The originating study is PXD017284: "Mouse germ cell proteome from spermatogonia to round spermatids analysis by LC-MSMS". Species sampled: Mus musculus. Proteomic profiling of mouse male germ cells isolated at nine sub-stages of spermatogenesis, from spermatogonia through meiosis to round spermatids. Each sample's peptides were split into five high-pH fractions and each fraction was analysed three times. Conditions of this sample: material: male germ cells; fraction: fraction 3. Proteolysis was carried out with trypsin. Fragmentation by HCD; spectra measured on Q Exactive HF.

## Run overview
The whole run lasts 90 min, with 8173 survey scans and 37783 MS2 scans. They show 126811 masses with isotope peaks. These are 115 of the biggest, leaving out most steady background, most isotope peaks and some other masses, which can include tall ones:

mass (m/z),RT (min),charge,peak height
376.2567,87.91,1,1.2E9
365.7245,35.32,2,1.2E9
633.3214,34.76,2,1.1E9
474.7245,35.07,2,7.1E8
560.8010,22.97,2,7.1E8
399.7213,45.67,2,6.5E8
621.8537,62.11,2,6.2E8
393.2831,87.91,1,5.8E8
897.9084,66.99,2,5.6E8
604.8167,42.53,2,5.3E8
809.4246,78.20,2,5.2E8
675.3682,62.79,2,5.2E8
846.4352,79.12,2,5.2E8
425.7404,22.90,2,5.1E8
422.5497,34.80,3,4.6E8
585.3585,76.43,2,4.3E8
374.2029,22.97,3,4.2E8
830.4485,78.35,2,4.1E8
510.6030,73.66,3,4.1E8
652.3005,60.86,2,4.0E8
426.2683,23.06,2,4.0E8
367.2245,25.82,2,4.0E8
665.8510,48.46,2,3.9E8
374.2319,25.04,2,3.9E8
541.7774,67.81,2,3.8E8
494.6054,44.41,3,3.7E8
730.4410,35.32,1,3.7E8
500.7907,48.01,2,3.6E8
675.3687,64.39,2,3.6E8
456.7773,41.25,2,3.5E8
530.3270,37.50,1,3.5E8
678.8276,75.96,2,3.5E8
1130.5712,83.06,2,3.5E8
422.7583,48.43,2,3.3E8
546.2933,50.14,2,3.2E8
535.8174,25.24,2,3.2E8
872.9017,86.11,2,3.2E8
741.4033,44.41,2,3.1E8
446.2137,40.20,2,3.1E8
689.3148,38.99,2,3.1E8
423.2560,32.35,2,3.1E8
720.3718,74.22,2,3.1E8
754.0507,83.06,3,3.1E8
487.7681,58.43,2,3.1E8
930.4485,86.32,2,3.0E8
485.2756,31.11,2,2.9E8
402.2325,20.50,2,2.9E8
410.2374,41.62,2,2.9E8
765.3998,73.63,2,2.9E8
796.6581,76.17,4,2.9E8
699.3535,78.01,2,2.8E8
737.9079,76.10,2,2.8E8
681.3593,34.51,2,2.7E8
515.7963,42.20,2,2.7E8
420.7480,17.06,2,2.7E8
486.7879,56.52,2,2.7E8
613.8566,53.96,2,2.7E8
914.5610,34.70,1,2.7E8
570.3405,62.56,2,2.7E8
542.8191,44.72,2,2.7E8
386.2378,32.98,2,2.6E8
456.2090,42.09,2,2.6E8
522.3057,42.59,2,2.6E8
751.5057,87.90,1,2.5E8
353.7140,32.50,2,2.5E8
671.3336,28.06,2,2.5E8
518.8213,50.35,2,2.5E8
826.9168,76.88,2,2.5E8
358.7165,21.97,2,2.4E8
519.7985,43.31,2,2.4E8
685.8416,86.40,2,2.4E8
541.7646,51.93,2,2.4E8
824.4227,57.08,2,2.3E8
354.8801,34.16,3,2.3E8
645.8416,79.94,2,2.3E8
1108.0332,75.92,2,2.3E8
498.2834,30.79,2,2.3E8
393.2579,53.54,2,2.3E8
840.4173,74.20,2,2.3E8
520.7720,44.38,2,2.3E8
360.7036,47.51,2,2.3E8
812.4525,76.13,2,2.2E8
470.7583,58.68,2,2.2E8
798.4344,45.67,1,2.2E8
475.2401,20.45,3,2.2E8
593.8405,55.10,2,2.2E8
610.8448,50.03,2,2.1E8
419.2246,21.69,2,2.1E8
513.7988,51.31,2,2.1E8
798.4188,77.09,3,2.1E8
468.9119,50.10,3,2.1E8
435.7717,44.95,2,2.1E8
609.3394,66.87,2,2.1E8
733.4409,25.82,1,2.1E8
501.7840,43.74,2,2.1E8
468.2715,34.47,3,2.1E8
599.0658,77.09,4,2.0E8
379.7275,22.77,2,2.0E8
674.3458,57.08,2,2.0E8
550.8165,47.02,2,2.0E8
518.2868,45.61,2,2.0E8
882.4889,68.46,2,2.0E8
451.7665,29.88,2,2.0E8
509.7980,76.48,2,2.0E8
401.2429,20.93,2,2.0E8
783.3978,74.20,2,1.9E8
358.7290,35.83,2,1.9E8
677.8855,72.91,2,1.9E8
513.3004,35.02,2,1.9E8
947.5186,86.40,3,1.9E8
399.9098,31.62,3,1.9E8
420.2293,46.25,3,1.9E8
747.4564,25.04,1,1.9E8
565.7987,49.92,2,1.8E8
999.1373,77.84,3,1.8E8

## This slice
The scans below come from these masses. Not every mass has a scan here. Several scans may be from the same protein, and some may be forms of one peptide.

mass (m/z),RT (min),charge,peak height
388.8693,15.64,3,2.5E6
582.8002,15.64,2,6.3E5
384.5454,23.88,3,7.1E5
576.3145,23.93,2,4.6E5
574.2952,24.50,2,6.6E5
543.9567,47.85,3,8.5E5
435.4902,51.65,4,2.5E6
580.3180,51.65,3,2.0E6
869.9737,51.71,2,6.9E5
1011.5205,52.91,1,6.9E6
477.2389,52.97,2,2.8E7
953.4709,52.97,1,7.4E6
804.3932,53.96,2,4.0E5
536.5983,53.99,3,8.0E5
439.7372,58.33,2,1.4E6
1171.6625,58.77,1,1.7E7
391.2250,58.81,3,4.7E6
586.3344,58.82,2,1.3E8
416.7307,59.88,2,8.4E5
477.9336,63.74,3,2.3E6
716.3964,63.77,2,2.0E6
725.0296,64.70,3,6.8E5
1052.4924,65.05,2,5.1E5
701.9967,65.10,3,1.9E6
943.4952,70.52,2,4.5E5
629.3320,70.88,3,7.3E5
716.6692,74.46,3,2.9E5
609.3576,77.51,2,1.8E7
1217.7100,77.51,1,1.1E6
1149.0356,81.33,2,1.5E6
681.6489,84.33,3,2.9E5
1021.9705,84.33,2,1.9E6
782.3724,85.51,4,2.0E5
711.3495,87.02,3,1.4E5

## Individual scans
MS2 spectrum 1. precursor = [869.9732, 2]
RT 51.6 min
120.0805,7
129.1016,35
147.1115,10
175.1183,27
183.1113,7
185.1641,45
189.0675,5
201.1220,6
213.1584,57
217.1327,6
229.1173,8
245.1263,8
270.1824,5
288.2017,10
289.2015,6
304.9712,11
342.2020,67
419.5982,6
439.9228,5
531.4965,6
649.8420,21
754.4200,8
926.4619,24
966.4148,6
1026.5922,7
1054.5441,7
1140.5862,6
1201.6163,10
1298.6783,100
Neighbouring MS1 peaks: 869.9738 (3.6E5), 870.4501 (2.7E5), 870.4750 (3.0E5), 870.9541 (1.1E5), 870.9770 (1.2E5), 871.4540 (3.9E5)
Potential peptides:
1) IVEVPFKGDVEHTIR - 0.99
Peak labels: y11 = 1298.6783, b3 = 342.2020, b2 = 213.1584, a2 = 185.1641, y1 = 175.1183, y8 = 926.4619, y11++ = 649.8420, y2 = 288.2017, y10 = 1201.6163, internal VE = 229.1173, internal PF = 245.1263, y6 = 754.4200, immonium F = 120.0805, y9 = 1054.5441, internal VE-CO = 201.1220, internal PF-CO = 217.1327

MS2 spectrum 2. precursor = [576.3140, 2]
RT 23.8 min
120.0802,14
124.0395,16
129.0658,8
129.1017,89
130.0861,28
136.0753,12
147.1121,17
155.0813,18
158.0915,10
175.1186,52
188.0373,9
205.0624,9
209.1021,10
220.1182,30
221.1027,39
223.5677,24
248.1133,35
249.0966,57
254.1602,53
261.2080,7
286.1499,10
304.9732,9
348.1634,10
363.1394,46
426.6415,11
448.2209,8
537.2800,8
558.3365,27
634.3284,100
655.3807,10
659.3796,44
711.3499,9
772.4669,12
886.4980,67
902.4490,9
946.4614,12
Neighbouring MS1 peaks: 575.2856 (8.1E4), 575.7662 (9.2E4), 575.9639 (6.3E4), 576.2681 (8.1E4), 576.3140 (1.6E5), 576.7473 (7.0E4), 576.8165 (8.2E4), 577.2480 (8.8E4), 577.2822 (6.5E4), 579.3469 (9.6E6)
Potential peptides:
1) QHNLTAVNVR - 0.98
Peak labels: y8 = 886.4980, b2-NH3 = 249.0966, y1 = 175.1186, b3-NH3 = 363.1394, y6 = 659.3796, b2-H2O = 248.1133, y5 = 558.3365, y7 = 772.4669, y1-NH3 = 158.0915

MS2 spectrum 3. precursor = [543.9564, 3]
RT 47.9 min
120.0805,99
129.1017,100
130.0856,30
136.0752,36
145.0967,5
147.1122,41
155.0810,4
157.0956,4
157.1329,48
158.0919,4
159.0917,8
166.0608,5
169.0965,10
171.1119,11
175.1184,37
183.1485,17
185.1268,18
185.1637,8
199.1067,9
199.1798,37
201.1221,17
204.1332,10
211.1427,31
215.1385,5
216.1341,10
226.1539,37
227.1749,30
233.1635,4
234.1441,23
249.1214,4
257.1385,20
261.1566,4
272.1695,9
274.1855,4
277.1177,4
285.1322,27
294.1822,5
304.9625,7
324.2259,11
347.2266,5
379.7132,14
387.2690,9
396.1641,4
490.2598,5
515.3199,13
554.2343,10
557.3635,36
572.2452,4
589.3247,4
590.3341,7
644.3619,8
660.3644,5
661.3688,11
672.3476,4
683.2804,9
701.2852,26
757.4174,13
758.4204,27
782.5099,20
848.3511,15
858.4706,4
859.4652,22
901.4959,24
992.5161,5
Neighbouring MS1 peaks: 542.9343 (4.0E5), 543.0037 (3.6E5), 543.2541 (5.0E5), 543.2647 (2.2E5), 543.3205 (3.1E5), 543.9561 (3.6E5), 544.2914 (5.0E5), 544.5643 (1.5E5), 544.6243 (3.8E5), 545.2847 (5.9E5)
Potential peptides:
1) HFEGTEFPKPLISK - 0.99
Peak labels: y1-H2O = 129.1017, immonium F = 120.0805, y1 = 147.1122, y5 = 557.3635, y1-NH3 = 130.0856, b2 = 285.1322, b6 = 701.2852, y2 = 234.1441, y7 = 782.5099, a2 = 257.1385, b7 = 848.3511, internal PLI = 324.2259, b5-H2O = 554.2343, y2-H2O = 216.1341, b6-H2O = 683.2804, y3 = 347.2266, b5 = 572.2452, b3-H2O = 396.1641

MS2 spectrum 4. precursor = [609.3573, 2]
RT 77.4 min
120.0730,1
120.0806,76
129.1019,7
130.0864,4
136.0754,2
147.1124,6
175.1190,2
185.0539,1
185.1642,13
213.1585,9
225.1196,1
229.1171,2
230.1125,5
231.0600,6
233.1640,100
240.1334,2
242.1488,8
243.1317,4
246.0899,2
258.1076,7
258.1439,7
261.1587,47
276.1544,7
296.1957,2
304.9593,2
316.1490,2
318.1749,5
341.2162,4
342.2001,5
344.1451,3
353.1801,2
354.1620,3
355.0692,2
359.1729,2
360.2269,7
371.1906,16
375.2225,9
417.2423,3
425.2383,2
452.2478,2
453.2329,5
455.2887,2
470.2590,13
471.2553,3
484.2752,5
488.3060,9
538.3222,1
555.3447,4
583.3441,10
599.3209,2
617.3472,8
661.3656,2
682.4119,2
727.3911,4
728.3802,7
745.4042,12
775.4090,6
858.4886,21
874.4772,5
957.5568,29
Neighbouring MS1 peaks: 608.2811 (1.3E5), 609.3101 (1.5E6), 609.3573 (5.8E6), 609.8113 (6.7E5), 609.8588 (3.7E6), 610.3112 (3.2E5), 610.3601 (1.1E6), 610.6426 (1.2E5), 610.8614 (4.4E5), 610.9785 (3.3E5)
Potential peptides:
1) FIVLQELVEK - 0.99
Peak labels: a2 = 233.1640, immonium F = 120.0806, b2 = 261.1587, y8 = 957.5568, y7 = 858.4886, internal LQE = 371.1906, internal IV-CO = 185.1642, internal VLQE = 470.2590, y6 = 745.4042, y3 = 375.2225, internal IV = 213.1585, y4 = 488.3060, internal LQ = 242.1488, y5 = 617.3472, y2-H2O = 258.1439, b3 = 360.2269, y1-H2O = 129.1019, y6-NH3 = 728.3802, y2 = 276.1544, internal QE = 258.1076, y1 = 147.1124, internal LQEL = 484.2752, internal QE-CO = 230.1125, internal ELV = 342.2001, internal VLQ = 341.2162, internal EL = 243.1317, y1-NH3 = 130.0864, y6-H2O = 727.3911, internal VE = 229.1171, internal LQE-H2O = 353.1801

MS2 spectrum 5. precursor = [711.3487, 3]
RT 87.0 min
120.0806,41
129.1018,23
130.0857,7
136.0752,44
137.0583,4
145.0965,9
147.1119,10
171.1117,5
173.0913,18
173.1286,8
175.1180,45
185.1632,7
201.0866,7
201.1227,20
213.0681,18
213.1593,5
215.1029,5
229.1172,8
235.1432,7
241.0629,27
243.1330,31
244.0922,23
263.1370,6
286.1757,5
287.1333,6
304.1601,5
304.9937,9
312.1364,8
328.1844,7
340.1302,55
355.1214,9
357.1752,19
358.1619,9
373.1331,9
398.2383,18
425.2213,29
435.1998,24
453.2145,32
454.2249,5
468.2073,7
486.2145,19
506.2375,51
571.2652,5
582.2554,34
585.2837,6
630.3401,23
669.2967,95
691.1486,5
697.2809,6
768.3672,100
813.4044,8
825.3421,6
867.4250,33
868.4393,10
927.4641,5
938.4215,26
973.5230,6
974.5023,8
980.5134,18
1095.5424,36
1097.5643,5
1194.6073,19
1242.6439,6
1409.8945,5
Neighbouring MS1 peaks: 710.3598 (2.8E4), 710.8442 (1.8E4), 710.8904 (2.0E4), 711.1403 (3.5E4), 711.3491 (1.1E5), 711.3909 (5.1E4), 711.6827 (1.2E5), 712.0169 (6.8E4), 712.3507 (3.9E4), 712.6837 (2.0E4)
Potential peptides:
1) C[+39.9949]PVLEDQLVDLVVYAMER - 0.75
Peak labels: y6 = 768.3672, y5 = 669.2967, b3 = 340.1302, y4 = 506.2375, y1 = 175.1180, immonium Y = 136.0752, y9 = 1095.5424, b5 = 582.2554, y7 = 867.4250, b4 = 453.2145, internal LE = 243.1330, a4 = 425.2213, b2 = 241.0629, b8 = 938.4215, y3 = 435.1998, internal DQ = 244.0922, internal DL-CO = 201.1227, y10 = 1194.6073, internal LEDQ = 486.2145, internal DQL = 357.1752, y8 = 980.5134, a2 = 213.0681, internal EDQ-H2O = 355.1214, internal EDQ = 373.1331, a3 = 312.1364, internal DL = 229.1172, internal VL-CO = 185.1632, internal VY-CO = 235.1432, internal LVD = 328.1844, internal VY = 263.1370, b7 = 825.3421, y2-NH3 = 287.1333, b6 = 697.2809, internal VL = 213.1593, y2 = 304.1601, internal VD = 215.1029

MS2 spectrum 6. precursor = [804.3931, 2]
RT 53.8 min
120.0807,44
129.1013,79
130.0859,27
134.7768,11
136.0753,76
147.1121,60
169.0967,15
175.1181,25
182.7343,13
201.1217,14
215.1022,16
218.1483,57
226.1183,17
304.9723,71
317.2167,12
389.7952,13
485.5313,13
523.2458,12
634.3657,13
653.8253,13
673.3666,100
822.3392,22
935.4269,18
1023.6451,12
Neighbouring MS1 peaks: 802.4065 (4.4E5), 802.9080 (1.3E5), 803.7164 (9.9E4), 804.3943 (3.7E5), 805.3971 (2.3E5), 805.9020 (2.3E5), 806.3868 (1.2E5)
Potential peptides:
1) VDSGYYHIPQMVAK - 0.99
Peak labels: y6 = 673.3666, y1-H2O = 129.1013, immonium Y = 136.0753, y1 = 147.1121, y2 = 218.1483, y1-NH3 = 130.0859, b7 = 822.3392, b8 = 935.4269, internal PQ = 226.1183, b2 = 215.1022, y2-NH3 = 201.1217, y11++ = 653.8253, y3 = 317.2167

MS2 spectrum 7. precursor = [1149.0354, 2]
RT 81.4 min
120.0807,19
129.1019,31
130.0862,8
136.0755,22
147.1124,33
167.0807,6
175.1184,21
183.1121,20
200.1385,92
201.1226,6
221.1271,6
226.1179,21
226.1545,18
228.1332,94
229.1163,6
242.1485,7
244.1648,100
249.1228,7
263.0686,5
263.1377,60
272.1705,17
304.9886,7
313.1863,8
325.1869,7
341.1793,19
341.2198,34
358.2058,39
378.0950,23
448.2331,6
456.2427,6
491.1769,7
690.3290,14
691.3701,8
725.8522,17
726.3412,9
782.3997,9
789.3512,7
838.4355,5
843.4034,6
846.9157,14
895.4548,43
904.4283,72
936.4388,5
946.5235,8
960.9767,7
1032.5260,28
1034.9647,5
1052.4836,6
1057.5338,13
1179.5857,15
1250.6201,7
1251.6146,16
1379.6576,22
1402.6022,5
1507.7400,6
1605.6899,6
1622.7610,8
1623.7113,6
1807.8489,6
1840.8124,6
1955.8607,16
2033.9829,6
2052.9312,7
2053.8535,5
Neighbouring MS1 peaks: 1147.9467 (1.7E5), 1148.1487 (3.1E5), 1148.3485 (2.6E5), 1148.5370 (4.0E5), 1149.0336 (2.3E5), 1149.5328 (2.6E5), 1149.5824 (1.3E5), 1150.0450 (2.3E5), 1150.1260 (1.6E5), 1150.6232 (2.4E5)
Potential peptides:
1) NLIDSMDQEAFHGFSFVNPK with an M+1 precursor - 0.99
Peak labels: y2 = 244.1648, b2 = 228.1332, a2 = 200.1385, y8 = 895.4548, y3 = 358.2058, b3 = 341.2198, y1 = 147.1124, y1-H2O = 129.1019, y9 = 1032.5260, y12 = 1379.6576, immonium F = 120.0807, y3-NH3 = 341.1793, y2-H2O = 226.1545, y17 = 1955.8607, y11 iso1 = 1251.6146, y10 = 1179.5857, y12++ = 690.3290, y6 = 691.3701, y1-NH3 = 130.0862, y14 = 1622.7610, b7 = 789.3512, b18 = 2052.9312, y11 = 1250.6201, internal ID = 229.1163, internal ID-CO = 201.1226, b14 = 1605.6899, y16 = 1840.8124, y13 = 1507.7400, b4 = 456.2427, y18++ = 1034.9647, y7 = 838.4355

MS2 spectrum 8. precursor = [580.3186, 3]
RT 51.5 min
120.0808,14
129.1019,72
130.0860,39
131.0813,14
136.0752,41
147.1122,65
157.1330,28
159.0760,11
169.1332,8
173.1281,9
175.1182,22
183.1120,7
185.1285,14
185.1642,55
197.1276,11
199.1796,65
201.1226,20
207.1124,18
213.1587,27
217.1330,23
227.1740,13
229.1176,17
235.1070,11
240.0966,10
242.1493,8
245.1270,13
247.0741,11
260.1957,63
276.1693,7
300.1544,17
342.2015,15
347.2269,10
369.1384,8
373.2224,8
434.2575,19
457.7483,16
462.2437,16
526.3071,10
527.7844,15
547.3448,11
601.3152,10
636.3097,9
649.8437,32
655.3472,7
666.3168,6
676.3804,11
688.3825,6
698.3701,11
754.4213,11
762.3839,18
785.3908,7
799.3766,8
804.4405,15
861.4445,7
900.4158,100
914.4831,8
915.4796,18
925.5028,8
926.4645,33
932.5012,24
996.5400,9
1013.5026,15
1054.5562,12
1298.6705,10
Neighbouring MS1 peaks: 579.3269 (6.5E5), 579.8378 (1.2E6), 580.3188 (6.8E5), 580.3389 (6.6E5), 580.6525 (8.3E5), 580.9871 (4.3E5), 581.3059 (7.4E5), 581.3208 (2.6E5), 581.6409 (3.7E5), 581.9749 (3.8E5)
Same neutral mass as scan 1, in a different charge state and at about the same time. Shared peaks include scan 1's b2, b3, y1, y6, y8, y9, y11 and y11++.
Potential peptides:
1) IVEVPFKGDVEHTIR - 0.99
Peak labels: a2 = 185.1642, y8 = 926.4645, y11++ = 649.8437, b2 = 213.1587, y1 = 175.1182, y9++ = 527.7844, b3 = 342.2015, immonium F = 120.0808, y9 = 1054.5562, y6 = 754.4213, y4 = 526.3071, y10++ = 601.3152, y11 = 1298.6705, internal PFK = 373.2224, y5 = 655.3472
Likely interfering peptide: LIQQELSSLK/2 at m/z 579.84, with y1 = 147.1122, b2 = 227.1740, y2 = 260.1957, y3 = 347.2269, y4 = 434.2575, y5 = 547.3448, y6 = 676.3804, y7 = 804.4405, y8 = 932.5012

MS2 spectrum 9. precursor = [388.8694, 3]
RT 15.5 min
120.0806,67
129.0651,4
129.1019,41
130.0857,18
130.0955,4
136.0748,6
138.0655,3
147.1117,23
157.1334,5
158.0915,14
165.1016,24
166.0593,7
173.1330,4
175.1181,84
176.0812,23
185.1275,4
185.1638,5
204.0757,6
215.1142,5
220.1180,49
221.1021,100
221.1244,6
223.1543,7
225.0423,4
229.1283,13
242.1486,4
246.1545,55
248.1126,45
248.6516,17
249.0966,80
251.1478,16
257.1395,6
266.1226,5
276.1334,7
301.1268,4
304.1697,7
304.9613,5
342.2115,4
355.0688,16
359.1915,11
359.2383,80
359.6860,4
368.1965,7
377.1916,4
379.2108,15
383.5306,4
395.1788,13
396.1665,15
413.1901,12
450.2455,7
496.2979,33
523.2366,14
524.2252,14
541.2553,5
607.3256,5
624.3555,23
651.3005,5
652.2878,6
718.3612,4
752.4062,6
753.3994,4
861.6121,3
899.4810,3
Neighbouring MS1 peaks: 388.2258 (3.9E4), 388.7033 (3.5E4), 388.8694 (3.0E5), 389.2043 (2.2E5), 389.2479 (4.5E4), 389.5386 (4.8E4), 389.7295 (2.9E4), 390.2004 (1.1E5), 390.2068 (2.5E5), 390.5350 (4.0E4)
Potential peptides:
1) QHFQQHLAR - 0.99
Peak labels: y1 = 175.1181, b2-NH3 = 249.0966, y3 = 359.2383, immonium F = 120.0806, y2 = 246.1545, b2-H2O = 248.1126, y4 = 496.2979, y5 = 624.3555, y4++ = 248.6516, internal HL = 251.1478, b3-NH3 = 396.1665, y1-NH3 = 158.0915, b4-H2O = 523.2366, b4-NH3 = 524.2252, y2-NH3 = 229.1283, b3-H2O = 395.1788, b3 = 413.1901, y5-NH3++ = 304.1697, internal HL-CO = 223.1543, internal FQ = 276.1334, y6-NH3++ = 368.1965, y7++ = 450.2455, y6 = 752.4062, b5-NH3 = 652.2878, b4 = 541.2553, b5-H2O = 651.3005, internal LA-CO = 157.1334, y5-NH3 = 607.3256, b2 = 266.1226, internal LA = 185.1275, y3-NH3 = 342.2115, y7 = 899.4810

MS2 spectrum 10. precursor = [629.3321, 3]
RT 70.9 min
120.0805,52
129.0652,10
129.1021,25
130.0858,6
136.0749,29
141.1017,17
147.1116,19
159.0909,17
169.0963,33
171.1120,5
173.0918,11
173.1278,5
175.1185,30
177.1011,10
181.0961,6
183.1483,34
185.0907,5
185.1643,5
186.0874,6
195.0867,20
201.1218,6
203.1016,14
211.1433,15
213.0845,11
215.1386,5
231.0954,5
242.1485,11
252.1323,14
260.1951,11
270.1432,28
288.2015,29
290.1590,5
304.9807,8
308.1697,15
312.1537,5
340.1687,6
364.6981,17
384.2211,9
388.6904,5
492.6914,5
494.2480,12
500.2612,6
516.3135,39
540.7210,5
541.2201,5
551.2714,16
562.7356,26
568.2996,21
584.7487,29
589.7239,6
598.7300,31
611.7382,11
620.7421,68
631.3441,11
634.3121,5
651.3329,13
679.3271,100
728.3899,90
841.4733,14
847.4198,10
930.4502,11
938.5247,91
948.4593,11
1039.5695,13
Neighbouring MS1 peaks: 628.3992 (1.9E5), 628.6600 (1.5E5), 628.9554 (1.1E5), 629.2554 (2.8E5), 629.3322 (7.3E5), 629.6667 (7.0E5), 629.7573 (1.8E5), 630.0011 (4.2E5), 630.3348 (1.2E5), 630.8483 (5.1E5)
Potential peptides:
1) HGLWGQPATPLPDVELR - 0.99
Peak labels: b6 = 679.3271, y8 = 938.5247, y6 = 728.3899, y4 = 516.3135, internal PL-CO = 183.1483, internal PA = 169.0963, y1 = 175.1185, y2 = 288.2015, internal PAT = 270.1432, b2 = 195.0867, y6++ = 364.6981, immonium W = 159.0909, internal PA-CO = 141.1017, b5 = 551.2714, b3 = 308.1697, internal PL = 211.1433, internal PAT-H2O = 252.1323, y7 = 841.4733, y9 = 1039.5695, a6 = 651.3329, b4 = 494.2480, internal AT = 173.0918, internal PD = 213.0845, y5 = 631.3441, b9 = 948.4593, b9-H2O = 930.4502, b8 = 847.4198, internal GQ = 186.0874, b6++ = 340.1687, internal PDV = 312.1537, internal GL = 171.1120, b3-H2O = 290.1590, internal PD-CO = 185.0907, b7++ = 388.6904

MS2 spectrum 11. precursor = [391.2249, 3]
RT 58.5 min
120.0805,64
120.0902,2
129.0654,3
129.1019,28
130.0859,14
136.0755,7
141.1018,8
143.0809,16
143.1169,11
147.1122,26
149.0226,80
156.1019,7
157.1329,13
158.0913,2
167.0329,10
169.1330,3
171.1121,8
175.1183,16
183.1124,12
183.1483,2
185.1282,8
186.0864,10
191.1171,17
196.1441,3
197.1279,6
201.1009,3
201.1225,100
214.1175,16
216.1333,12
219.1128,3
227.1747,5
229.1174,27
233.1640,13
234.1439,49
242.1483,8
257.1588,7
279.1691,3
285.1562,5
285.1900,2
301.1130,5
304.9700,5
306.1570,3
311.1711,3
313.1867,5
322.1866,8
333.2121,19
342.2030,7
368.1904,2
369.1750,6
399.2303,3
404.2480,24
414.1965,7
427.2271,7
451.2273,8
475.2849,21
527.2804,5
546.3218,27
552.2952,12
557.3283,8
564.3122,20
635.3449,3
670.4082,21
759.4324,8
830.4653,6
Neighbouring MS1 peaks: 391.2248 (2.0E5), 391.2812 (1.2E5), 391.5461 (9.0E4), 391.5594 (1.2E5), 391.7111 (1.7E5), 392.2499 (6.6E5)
Potential peptides:
1) DLLAGGVAAAVSK - 0.99
Peak labels: a2 = 201.1225, y2 = 234.1439, y1-H2O = 129.1019, y6 = 546.3218, b2 = 229.1174, y1 = 147.1122, y4 = 404.2480, y5 = 475.2849, y3 = 333.2121, internal GGV = 214.1175, y1-NH3 = 130.0859, y2-H2O = 216.1333, internal AGG = 186.0864, y9 = 759.4324, internal LAG = 242.1483, b3 = 342.2030, y10 = 830.4653, internal AGGV = 285.1562, internal VAAA = 313.1867, b6 = 527.2804

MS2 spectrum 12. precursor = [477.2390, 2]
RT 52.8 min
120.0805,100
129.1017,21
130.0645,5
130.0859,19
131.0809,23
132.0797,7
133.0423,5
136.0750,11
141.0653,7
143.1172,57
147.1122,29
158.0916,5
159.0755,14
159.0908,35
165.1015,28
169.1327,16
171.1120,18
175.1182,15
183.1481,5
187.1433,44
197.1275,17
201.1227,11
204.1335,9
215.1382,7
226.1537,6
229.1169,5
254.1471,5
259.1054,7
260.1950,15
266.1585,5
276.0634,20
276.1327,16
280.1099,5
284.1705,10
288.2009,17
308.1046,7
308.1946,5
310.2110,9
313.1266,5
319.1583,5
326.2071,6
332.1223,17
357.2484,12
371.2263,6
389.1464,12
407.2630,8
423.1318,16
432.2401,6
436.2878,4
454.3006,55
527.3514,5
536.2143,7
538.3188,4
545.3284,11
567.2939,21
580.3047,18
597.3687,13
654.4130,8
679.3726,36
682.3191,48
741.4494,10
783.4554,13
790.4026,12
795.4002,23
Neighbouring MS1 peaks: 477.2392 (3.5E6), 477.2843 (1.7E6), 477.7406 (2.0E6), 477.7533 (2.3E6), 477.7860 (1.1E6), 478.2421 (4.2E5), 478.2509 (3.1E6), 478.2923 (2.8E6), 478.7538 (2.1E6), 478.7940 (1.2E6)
Potential peptides:
1) GTIDC[+57.0215]FLK - 0.99
Peak labels: immonium F = 120.0805, y5 = 682.3191, y1 = 147.1122, y6 = 795.4002, a2 = 131.0809, y4 = 567.2939, y1-H2O = 129.1017, y1-NH3 = 130.0859, internal DC[+57.0215]F = 423.1318, y2 = 260.1950, b2 = 159.0755, internal IDC[+57.0215] = 389.1464, y3 = 407.2630, internal IDC[+57.0215]F = 536.2143, b2-H2O = 141.0653, immonium C(cam) = 133.0423, b3-H2O = 254.1471

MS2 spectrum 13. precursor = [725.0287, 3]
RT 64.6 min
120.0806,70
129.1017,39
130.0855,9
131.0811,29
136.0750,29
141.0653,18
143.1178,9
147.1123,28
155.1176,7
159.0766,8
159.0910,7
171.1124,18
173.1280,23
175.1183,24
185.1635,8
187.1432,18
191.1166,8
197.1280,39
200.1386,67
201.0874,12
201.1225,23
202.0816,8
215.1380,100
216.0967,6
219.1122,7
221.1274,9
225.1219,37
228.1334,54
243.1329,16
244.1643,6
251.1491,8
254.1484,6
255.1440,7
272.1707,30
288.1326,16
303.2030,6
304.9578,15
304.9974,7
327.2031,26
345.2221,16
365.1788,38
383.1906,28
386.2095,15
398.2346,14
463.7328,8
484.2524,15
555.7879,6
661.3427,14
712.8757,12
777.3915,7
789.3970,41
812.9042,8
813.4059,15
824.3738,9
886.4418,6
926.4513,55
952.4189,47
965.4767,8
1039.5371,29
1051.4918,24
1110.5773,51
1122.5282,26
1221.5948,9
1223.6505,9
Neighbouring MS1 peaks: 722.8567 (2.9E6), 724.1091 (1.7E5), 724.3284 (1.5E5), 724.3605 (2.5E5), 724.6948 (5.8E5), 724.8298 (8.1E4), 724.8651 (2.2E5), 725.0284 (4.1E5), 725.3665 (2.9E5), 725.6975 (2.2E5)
Potential peptides:
1) ELGTFAENSIALHQQFNPR with an M+1 precursor - 0.99
Peak labels: a2 = 215.1380, immonium F = 120.0806, y7 = 926.4513, y9 = 1110.5773, y6 = 789.3970, b2-H2O = 225.1219, y2 = 272.1707, internal GT-CO = 131.0811, y8 = 1039.5371, b4-H2O = 383.1906, y1 = 175.1183, internal SI = 201.1225, internal SI-CO = 173.1280, internal GT-H2O = 141.0653, internal LG = 171.1124, b2 = 243.1329, y3 = 386.2095, y14++ iso1 = 813.4059, y5 = 661.3427, y12++ = 712.8757, internal AE = 201.0874, internal LG-CO = 143.1178, y10 = 1223.6505, internal GT = 159.0766, y17++ = 965.4767, internal FA-CO = 191.1166, internal NS = 202.0816, internal LH = 251.1491, y14++ = 812.9042, y7++ = 463.7328, y13++ = 777.3915, y2-NH3 = 255.1440, internal FA = 219.1122, y15++ = 886.4418, y9++ = 555.7879

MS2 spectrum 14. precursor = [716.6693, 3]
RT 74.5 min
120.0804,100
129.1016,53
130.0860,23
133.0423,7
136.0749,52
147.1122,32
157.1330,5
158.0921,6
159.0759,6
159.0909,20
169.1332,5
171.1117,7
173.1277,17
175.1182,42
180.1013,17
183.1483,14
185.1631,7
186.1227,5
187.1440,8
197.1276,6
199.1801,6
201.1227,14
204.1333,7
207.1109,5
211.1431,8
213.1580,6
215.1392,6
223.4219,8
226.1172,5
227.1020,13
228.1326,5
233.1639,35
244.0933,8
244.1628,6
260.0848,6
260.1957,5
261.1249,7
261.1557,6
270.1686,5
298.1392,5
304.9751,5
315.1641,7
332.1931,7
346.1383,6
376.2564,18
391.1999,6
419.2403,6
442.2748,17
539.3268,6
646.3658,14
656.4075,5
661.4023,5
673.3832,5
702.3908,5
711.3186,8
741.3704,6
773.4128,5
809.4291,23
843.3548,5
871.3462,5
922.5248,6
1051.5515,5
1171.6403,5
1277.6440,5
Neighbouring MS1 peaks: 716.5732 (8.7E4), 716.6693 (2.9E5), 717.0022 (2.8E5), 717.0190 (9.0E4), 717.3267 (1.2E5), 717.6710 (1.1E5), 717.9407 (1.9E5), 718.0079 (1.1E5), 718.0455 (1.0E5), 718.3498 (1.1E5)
Potential peptides:
1) MPRPDNC[+57.0215]PEELYNIMIR - 0.99
Peak labels: immonium Y = 136.0749, y1 = 175.1182, y6 = 809.4291, y5 = 646.3658, b6 = 711.3186, immonium C(cam) = 133.0423, y1-NH3 = 158.0921, y3 = 419.2403, y8 = 1051.5515, b7 = 871.3462, y10 = 1277.6440, a7 = 843.3548

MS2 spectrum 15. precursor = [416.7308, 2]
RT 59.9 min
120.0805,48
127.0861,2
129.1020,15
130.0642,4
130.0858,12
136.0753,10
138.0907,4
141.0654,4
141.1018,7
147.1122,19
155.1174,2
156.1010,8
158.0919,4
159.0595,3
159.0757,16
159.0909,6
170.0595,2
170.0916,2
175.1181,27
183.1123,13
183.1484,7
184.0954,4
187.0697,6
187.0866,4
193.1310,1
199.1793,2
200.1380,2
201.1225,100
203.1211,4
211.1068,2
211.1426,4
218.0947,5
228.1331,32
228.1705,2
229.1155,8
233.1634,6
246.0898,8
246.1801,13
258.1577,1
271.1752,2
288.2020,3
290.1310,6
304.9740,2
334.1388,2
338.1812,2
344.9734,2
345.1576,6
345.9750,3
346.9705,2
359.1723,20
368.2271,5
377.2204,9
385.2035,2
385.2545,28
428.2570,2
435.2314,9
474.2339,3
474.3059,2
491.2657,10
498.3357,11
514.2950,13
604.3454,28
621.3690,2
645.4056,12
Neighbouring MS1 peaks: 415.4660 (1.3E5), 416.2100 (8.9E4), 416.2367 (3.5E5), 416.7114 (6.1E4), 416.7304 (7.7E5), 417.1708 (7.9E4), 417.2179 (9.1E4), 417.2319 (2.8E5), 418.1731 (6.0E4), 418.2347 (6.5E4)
Potential peptides:
1) DLLNMVK - 0.99
Peak labels: a2 = 201.1225, y5 = 604.3454, internal LNM = 359.1723, y1 = 147.1122, y1-H2O = 129.1020, y2 = 246.1801, y1-NH3 = 130.0858, y4 = 491.2657, y3 = 377.2204, b2 = 229.1155, internal NMV = 345.1576, y4-NH3 = 474.2339, y2-H2O = 228.1705, b2-H2O = 211.1068

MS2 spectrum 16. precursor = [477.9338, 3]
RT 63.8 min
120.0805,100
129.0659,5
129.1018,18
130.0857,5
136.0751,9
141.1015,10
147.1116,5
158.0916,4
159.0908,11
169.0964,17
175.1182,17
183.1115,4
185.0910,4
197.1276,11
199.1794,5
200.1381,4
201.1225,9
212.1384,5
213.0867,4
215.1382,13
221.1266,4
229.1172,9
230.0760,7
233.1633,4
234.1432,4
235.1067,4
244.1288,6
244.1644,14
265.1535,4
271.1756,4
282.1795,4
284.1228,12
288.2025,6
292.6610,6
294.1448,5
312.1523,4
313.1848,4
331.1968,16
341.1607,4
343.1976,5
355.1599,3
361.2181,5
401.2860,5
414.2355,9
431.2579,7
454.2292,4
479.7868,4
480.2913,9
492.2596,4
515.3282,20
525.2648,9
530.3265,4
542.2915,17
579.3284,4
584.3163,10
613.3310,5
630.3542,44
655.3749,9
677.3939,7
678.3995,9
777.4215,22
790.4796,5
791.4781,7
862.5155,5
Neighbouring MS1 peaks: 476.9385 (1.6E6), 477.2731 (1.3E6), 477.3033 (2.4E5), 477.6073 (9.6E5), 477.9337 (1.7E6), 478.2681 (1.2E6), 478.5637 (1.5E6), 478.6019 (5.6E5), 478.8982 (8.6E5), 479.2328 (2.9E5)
Potential peptides:
1) KDVAQIFN[+0.9840]NILR - 0.98
Peak labels: immonium F = 120.0805, y5 = 630.3542, y6 = 777.4215, y4 = 515.3282, y1 = 175.1182, b5 = 542.2915, b6 = 655.3749, b5-NH3 = 525.2648, b4 = 414.2355, internal N[+0.9840]N = 230.0760, y2 = 288.2025, b2 = 244.1288, y5-NH3 = 613.3310, y3 = 401.2860, b3 = 343.1976, y1-NH3 = 158.0916, y2-NH3 = 271.1756, internal AQI = 313.1848

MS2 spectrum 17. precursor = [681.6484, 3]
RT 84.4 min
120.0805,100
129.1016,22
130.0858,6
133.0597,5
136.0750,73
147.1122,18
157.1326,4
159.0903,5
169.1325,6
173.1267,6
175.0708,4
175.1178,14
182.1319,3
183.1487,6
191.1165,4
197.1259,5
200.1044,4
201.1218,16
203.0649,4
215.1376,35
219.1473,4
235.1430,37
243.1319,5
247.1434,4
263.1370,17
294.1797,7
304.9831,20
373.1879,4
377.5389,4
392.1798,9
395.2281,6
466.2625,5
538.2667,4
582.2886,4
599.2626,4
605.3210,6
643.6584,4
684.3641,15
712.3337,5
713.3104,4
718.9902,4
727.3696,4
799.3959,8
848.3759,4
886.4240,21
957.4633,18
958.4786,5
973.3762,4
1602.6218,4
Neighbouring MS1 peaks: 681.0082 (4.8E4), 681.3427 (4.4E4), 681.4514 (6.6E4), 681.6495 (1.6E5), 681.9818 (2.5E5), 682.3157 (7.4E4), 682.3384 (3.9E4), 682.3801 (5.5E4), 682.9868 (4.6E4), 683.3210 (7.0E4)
Potential peptides:
1) YVEMSTFDIASDAFATFK - 0.99
Peak labels: immonium F = 120.0805, immonium Y = 136.0750, a2 = 235.1430, y1-H2O = 129.1016, y8 = 886.4240, y1 = 147.1122, y9 = 957.4633, b2 = 263.1370, y6 = 684.3641, b3 = 392.1798, y7 = 799.3959, y2 = 294.1797, y1-NH3 = 130.0858, y3 = 395.2281, y4 = 466.2625, internal SD-CO = 175.0708, internal SD = 203.0649

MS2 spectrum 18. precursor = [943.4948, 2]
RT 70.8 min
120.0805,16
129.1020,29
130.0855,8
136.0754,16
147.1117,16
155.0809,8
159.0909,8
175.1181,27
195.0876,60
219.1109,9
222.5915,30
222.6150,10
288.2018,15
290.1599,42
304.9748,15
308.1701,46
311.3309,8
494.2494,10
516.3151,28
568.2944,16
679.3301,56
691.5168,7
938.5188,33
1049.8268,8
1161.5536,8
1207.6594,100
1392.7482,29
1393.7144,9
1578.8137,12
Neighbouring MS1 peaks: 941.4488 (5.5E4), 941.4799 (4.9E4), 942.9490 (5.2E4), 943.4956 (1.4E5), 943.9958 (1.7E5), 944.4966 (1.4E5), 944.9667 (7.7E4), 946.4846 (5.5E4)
Same neutral mass as scan 10, at another charge and at about the same time. Shared peaks include scan 10's b2, b3, b4, b6, y1, y2, y4 and y8.
Potential peptides:
1) HGLWGQPATPLPDVELR - 0.99
Peak labels: y11 = 1207.6594, b2 = 195.0876, b6 = 679.3301, b3 = 308.1701, b3-H2O = 290.1599, y8 = 938.5188, y13 = 1392.7482, y4 = 516.3151, y1 = 175.1181, y2 = 288.2018, y14 = 1578.8137, b4 = 494.2494, immonium W = 159.0909

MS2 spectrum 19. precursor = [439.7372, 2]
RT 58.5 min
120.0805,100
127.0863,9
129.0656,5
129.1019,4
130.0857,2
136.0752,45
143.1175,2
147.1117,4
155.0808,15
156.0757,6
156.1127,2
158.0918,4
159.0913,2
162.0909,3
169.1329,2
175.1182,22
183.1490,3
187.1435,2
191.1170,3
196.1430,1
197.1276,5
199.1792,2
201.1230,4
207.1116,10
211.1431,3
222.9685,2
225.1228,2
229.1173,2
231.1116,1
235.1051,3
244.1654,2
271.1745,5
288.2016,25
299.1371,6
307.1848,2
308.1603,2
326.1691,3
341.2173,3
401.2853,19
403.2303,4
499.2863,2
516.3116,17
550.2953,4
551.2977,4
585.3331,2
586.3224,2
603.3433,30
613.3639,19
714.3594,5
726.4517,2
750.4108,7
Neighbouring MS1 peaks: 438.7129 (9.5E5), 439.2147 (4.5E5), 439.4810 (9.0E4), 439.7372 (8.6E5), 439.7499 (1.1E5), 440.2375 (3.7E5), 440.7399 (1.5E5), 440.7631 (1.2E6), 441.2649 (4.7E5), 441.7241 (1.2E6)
Potential peptides:
1) GAFSN[+0.9840]ILR - 0.99
Peak labels: immonium F = 120.0805, y5 = 603.3433, y2 = 288.2016, y1 = 175.1182, y3 = 401.2853, y4 = 516.3116, internal FS-CO = 207.1116, y6 = 750.4108, y2-NH3 = 271.1745, b2 = 129.0656, internal N[+0.9840]I-CO = 201.1230, y1-NH3 = 158.0918, internal FS = 235.1051, y4-NH3 = 499.2863, y5-NH3 = 586.3224, internal N[+0.9840]I = 229.1173, y5-H2O = 585.3331

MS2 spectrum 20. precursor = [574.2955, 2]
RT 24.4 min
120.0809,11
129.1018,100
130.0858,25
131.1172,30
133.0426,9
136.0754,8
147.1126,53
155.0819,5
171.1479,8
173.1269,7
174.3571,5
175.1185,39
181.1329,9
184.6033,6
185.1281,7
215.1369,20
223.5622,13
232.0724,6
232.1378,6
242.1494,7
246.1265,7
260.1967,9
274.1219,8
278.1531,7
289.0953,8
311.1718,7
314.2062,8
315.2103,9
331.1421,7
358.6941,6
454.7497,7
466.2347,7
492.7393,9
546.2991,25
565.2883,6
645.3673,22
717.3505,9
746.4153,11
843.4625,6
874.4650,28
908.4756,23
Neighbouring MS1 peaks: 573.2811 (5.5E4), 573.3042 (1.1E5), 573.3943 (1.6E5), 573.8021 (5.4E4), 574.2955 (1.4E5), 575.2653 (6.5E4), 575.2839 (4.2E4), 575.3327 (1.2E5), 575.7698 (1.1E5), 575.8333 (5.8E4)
Potential peptides:
1) IC[+57.0215]QTVGVNTR - 0.90
Peak labels: y1 = 175.1185, y5 = 546.2991, y6 = 645.3673, y7 = 746.4153, immonium C(cam) = 133.0426, b2 = 274.1219, a2 = 246.1265, precursor-H2O++ = 565.2883

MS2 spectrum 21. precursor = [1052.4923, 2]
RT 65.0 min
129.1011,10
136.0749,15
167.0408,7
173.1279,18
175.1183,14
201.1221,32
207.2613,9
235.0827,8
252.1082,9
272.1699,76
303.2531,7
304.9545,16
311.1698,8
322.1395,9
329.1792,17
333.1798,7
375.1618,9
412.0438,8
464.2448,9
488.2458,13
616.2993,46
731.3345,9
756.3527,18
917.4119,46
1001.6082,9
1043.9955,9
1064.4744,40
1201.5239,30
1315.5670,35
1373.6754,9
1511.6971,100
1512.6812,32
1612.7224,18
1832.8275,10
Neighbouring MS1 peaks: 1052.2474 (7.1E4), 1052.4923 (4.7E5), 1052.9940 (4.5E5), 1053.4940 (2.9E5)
Potential peptides:
1) SLAGYTPVNHFWDQSEPR - 0.99
Peak labels: y12 = 1511.6971, y2 = 272.1699, y5 = 616.2993, y7 = 917.4119, y8 = 1064.4744, y10 = 1315.5670, b2 = 201.1221, y9 = 1201.5239, a2 = 173.1279, y12++ = 756.3527, y13 = 1612.7224, b4 = 329.1792, immonium Y = 136.0749, y1 = 175.1183, y4 = 488.2458, b16 = 1832.8275, precursor-NH3++ = 1043.9955, y6 = 731.3345, b12 = 1373.6754, internal NH = 252.1082, internal GYT = 322.1395, b4-H2O = 311.1698

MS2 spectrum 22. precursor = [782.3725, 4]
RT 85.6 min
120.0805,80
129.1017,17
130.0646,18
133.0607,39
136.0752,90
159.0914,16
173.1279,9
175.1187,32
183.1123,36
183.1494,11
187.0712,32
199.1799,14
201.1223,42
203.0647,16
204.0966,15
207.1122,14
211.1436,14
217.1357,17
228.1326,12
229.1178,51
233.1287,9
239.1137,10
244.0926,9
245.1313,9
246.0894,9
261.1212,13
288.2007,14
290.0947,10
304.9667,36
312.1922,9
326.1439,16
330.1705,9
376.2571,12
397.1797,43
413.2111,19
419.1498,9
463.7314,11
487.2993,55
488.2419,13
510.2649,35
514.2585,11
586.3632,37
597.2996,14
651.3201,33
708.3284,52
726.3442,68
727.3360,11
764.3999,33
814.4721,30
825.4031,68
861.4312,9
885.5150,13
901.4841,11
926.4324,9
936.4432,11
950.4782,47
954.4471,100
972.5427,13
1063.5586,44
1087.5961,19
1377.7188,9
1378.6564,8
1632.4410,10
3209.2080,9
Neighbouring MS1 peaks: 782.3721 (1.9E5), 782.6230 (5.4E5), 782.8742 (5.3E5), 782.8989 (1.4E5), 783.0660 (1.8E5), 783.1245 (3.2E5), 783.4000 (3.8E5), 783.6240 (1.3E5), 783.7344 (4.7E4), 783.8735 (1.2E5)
Potential peptides:
1) STHALSEVEVESDSFMNTVLWLHTHLGS - 0.99
Peak labels: b9 = 954.4471, immonium F = 120.0805, b8 = 825.4031, b7 = 726.3442, b7-H2O = 708.3284, internal EV = 229.1178, y8 = 950.4782, y9 = 1063.5586, b4 = 397.1797, internal LS = 201.1223, internal LS-H2O = 183.1123, b5 = 510.2649, y6 = 651.3201, y7 = 764.3999, y4 = 413.2111, internal SD = 203.0647, immonium W = 159.0914, b3 = 326.1439, b6 = 597.2996, y4++ = 207.1122, y5 = 514.2585, b9-H2O = 936.4432, internal TH = 239.1137, internal SDS = 290.0947, y12 = 1377.7188, internal MN = 246.0894, internal LS-CO = 173.1279

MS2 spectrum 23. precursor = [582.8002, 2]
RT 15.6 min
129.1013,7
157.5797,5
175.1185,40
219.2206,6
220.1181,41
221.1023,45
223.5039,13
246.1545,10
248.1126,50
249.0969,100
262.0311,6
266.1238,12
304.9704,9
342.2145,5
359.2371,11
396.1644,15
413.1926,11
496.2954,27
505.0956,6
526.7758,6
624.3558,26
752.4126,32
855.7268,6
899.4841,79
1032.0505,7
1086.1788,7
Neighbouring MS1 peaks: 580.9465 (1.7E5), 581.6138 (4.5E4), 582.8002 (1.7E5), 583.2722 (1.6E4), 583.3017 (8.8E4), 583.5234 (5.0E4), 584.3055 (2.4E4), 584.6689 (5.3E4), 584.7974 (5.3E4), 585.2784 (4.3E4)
Same neutral mass as scan 9, at another charge and at about the same time. The peaks in common include that scan's b3, y1, y2, y3, y4, y5, y6 and y7.
Potential peptides:
1) QHFQQHLAR - 0.99
Peak labels: b2-NH3 = 249.0969, y7 = 899.4841, b2-H2O = 248.1126, y1 = 175.1185, y6 = 752.4126, y4 = 496.2954, y5 = 624.3558, b3-NH3 = 396.1644, b2 = 266.1238, b3 = 413.1926, y3 = 359.2371, y2 = 246.1545, y3-NH3 = 342.2145

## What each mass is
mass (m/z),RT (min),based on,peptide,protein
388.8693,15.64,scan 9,QHFQQHLAR,Vcpip1
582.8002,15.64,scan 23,QHFQQHLAR,Vcpip1
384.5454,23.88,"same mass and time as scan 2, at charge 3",QHNLTAVNVR,Gon4l
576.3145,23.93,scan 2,QHNLTAVNVR,Gon4l
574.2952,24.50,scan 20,IC[+57.0215]QTVGVNTR,Tbcd
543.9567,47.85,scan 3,HFEGTEFPKPLISK,Gon4l
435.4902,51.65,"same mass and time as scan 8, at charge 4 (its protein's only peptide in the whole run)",IVEVPFKGDVEHTIR,Gmpr2 (rests on one peptide)
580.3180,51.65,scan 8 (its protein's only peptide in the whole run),IVEVPFKGDVEHTIR,Gmpr2 (rests on one peptide)
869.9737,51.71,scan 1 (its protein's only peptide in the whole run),IVEVPFKGDVEHTIR,Gmpr2 (rests on one peptide)
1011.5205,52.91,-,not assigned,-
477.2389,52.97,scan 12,GTIDC[+57.0215]FLK,Slc25a31
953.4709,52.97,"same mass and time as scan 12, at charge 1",GTIDC[+57.0215]FLK,Slc25a31
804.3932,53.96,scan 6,VDSGYYHIPQMVAK,Ift140
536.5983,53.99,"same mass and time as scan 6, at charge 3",VDSGYYHIPQMVAK,Ift140
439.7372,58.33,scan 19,GAFSN[+0.9840]ILR,Slc25a31
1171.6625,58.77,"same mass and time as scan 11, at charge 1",DLLAGGVAAAVSK,Slc25a31
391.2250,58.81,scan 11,DLLAGGVAAAVSK,Slc25a31
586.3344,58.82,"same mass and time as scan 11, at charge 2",DLLAGGVAAAVSK,Slc25a31
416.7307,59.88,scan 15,DLLNMVK,Gon4l
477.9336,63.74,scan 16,KDVAQIFN[+0.9840]NILR,Cab39
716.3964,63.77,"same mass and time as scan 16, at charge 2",KDVAQIFN[+0.9840]NILR,Cab39
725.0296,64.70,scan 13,ELGTFAENSIALHQQFNPR with an M+1 precursor,Gon4l
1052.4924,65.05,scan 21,SLAGYTPVNHFWDQSEPR,Ift140
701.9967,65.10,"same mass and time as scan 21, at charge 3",SLAGYTPVNHFWDQSEPR,Ift140
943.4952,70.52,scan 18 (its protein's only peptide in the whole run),HGLWGQPATPLPDVELR,Polg (rests on one peptide)
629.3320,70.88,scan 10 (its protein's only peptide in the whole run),HGLWGQPATPLPDVELR,Polg (rests on one peptide)
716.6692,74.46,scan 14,MPRPDNC[+57.0215]PEELYNIMIR,Hck
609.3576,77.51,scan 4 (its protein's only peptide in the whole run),FIVLQELVEK,Utp15 (rests on one peptide)
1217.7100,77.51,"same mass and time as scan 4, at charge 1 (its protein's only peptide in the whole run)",FIVLQELVEK,Utp15 (rests on one peptide)
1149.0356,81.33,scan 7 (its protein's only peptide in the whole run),NLIDSMDQEAFHGFSFVNPK with an M+1 precursor,Prkcd (rests on one peptide)
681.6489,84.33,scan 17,YVEMSTFDIASDAFATFK,Cab39
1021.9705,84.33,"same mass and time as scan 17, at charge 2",YVEMSTFDIASDAFATFK,Cab39
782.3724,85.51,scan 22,STHALSEVEVESDSFMNTVLWLHTHLGS,Apeh
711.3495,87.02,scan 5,C[+39.9949]PVLEDQLVDLVVYAMER (uncertain),"Med23, if the peptide is right"

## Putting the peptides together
- Scans 2, 3, 13 and 15: 4 peptides of GON-4-like protein (Gon4l, Q9DB00). These scans cover residues 284-293, 738-756, 849-862 and 1344-1350 of its 2260 residues.
- Scans 6 and 21: 2 peptides of Intraflagellar transport protein 140 homolog (Ift140, E9PY46). These scans cover residues 642-659 and 744-757 of its 1464 residues.
- Scans 11, 12 and 19: 3 peptides of ADP/ATP translocase 4 (Slc25a31, Q3V132). These scans cover residues 24-36, 264-271 and 284-291 of its 320 residues.
- Scans 16 and 17: 2 peptides of Calcium-binding protein 39 (Cab39, Q06138). These scans cover residues 96-107 and 172-189 of its 341 residues.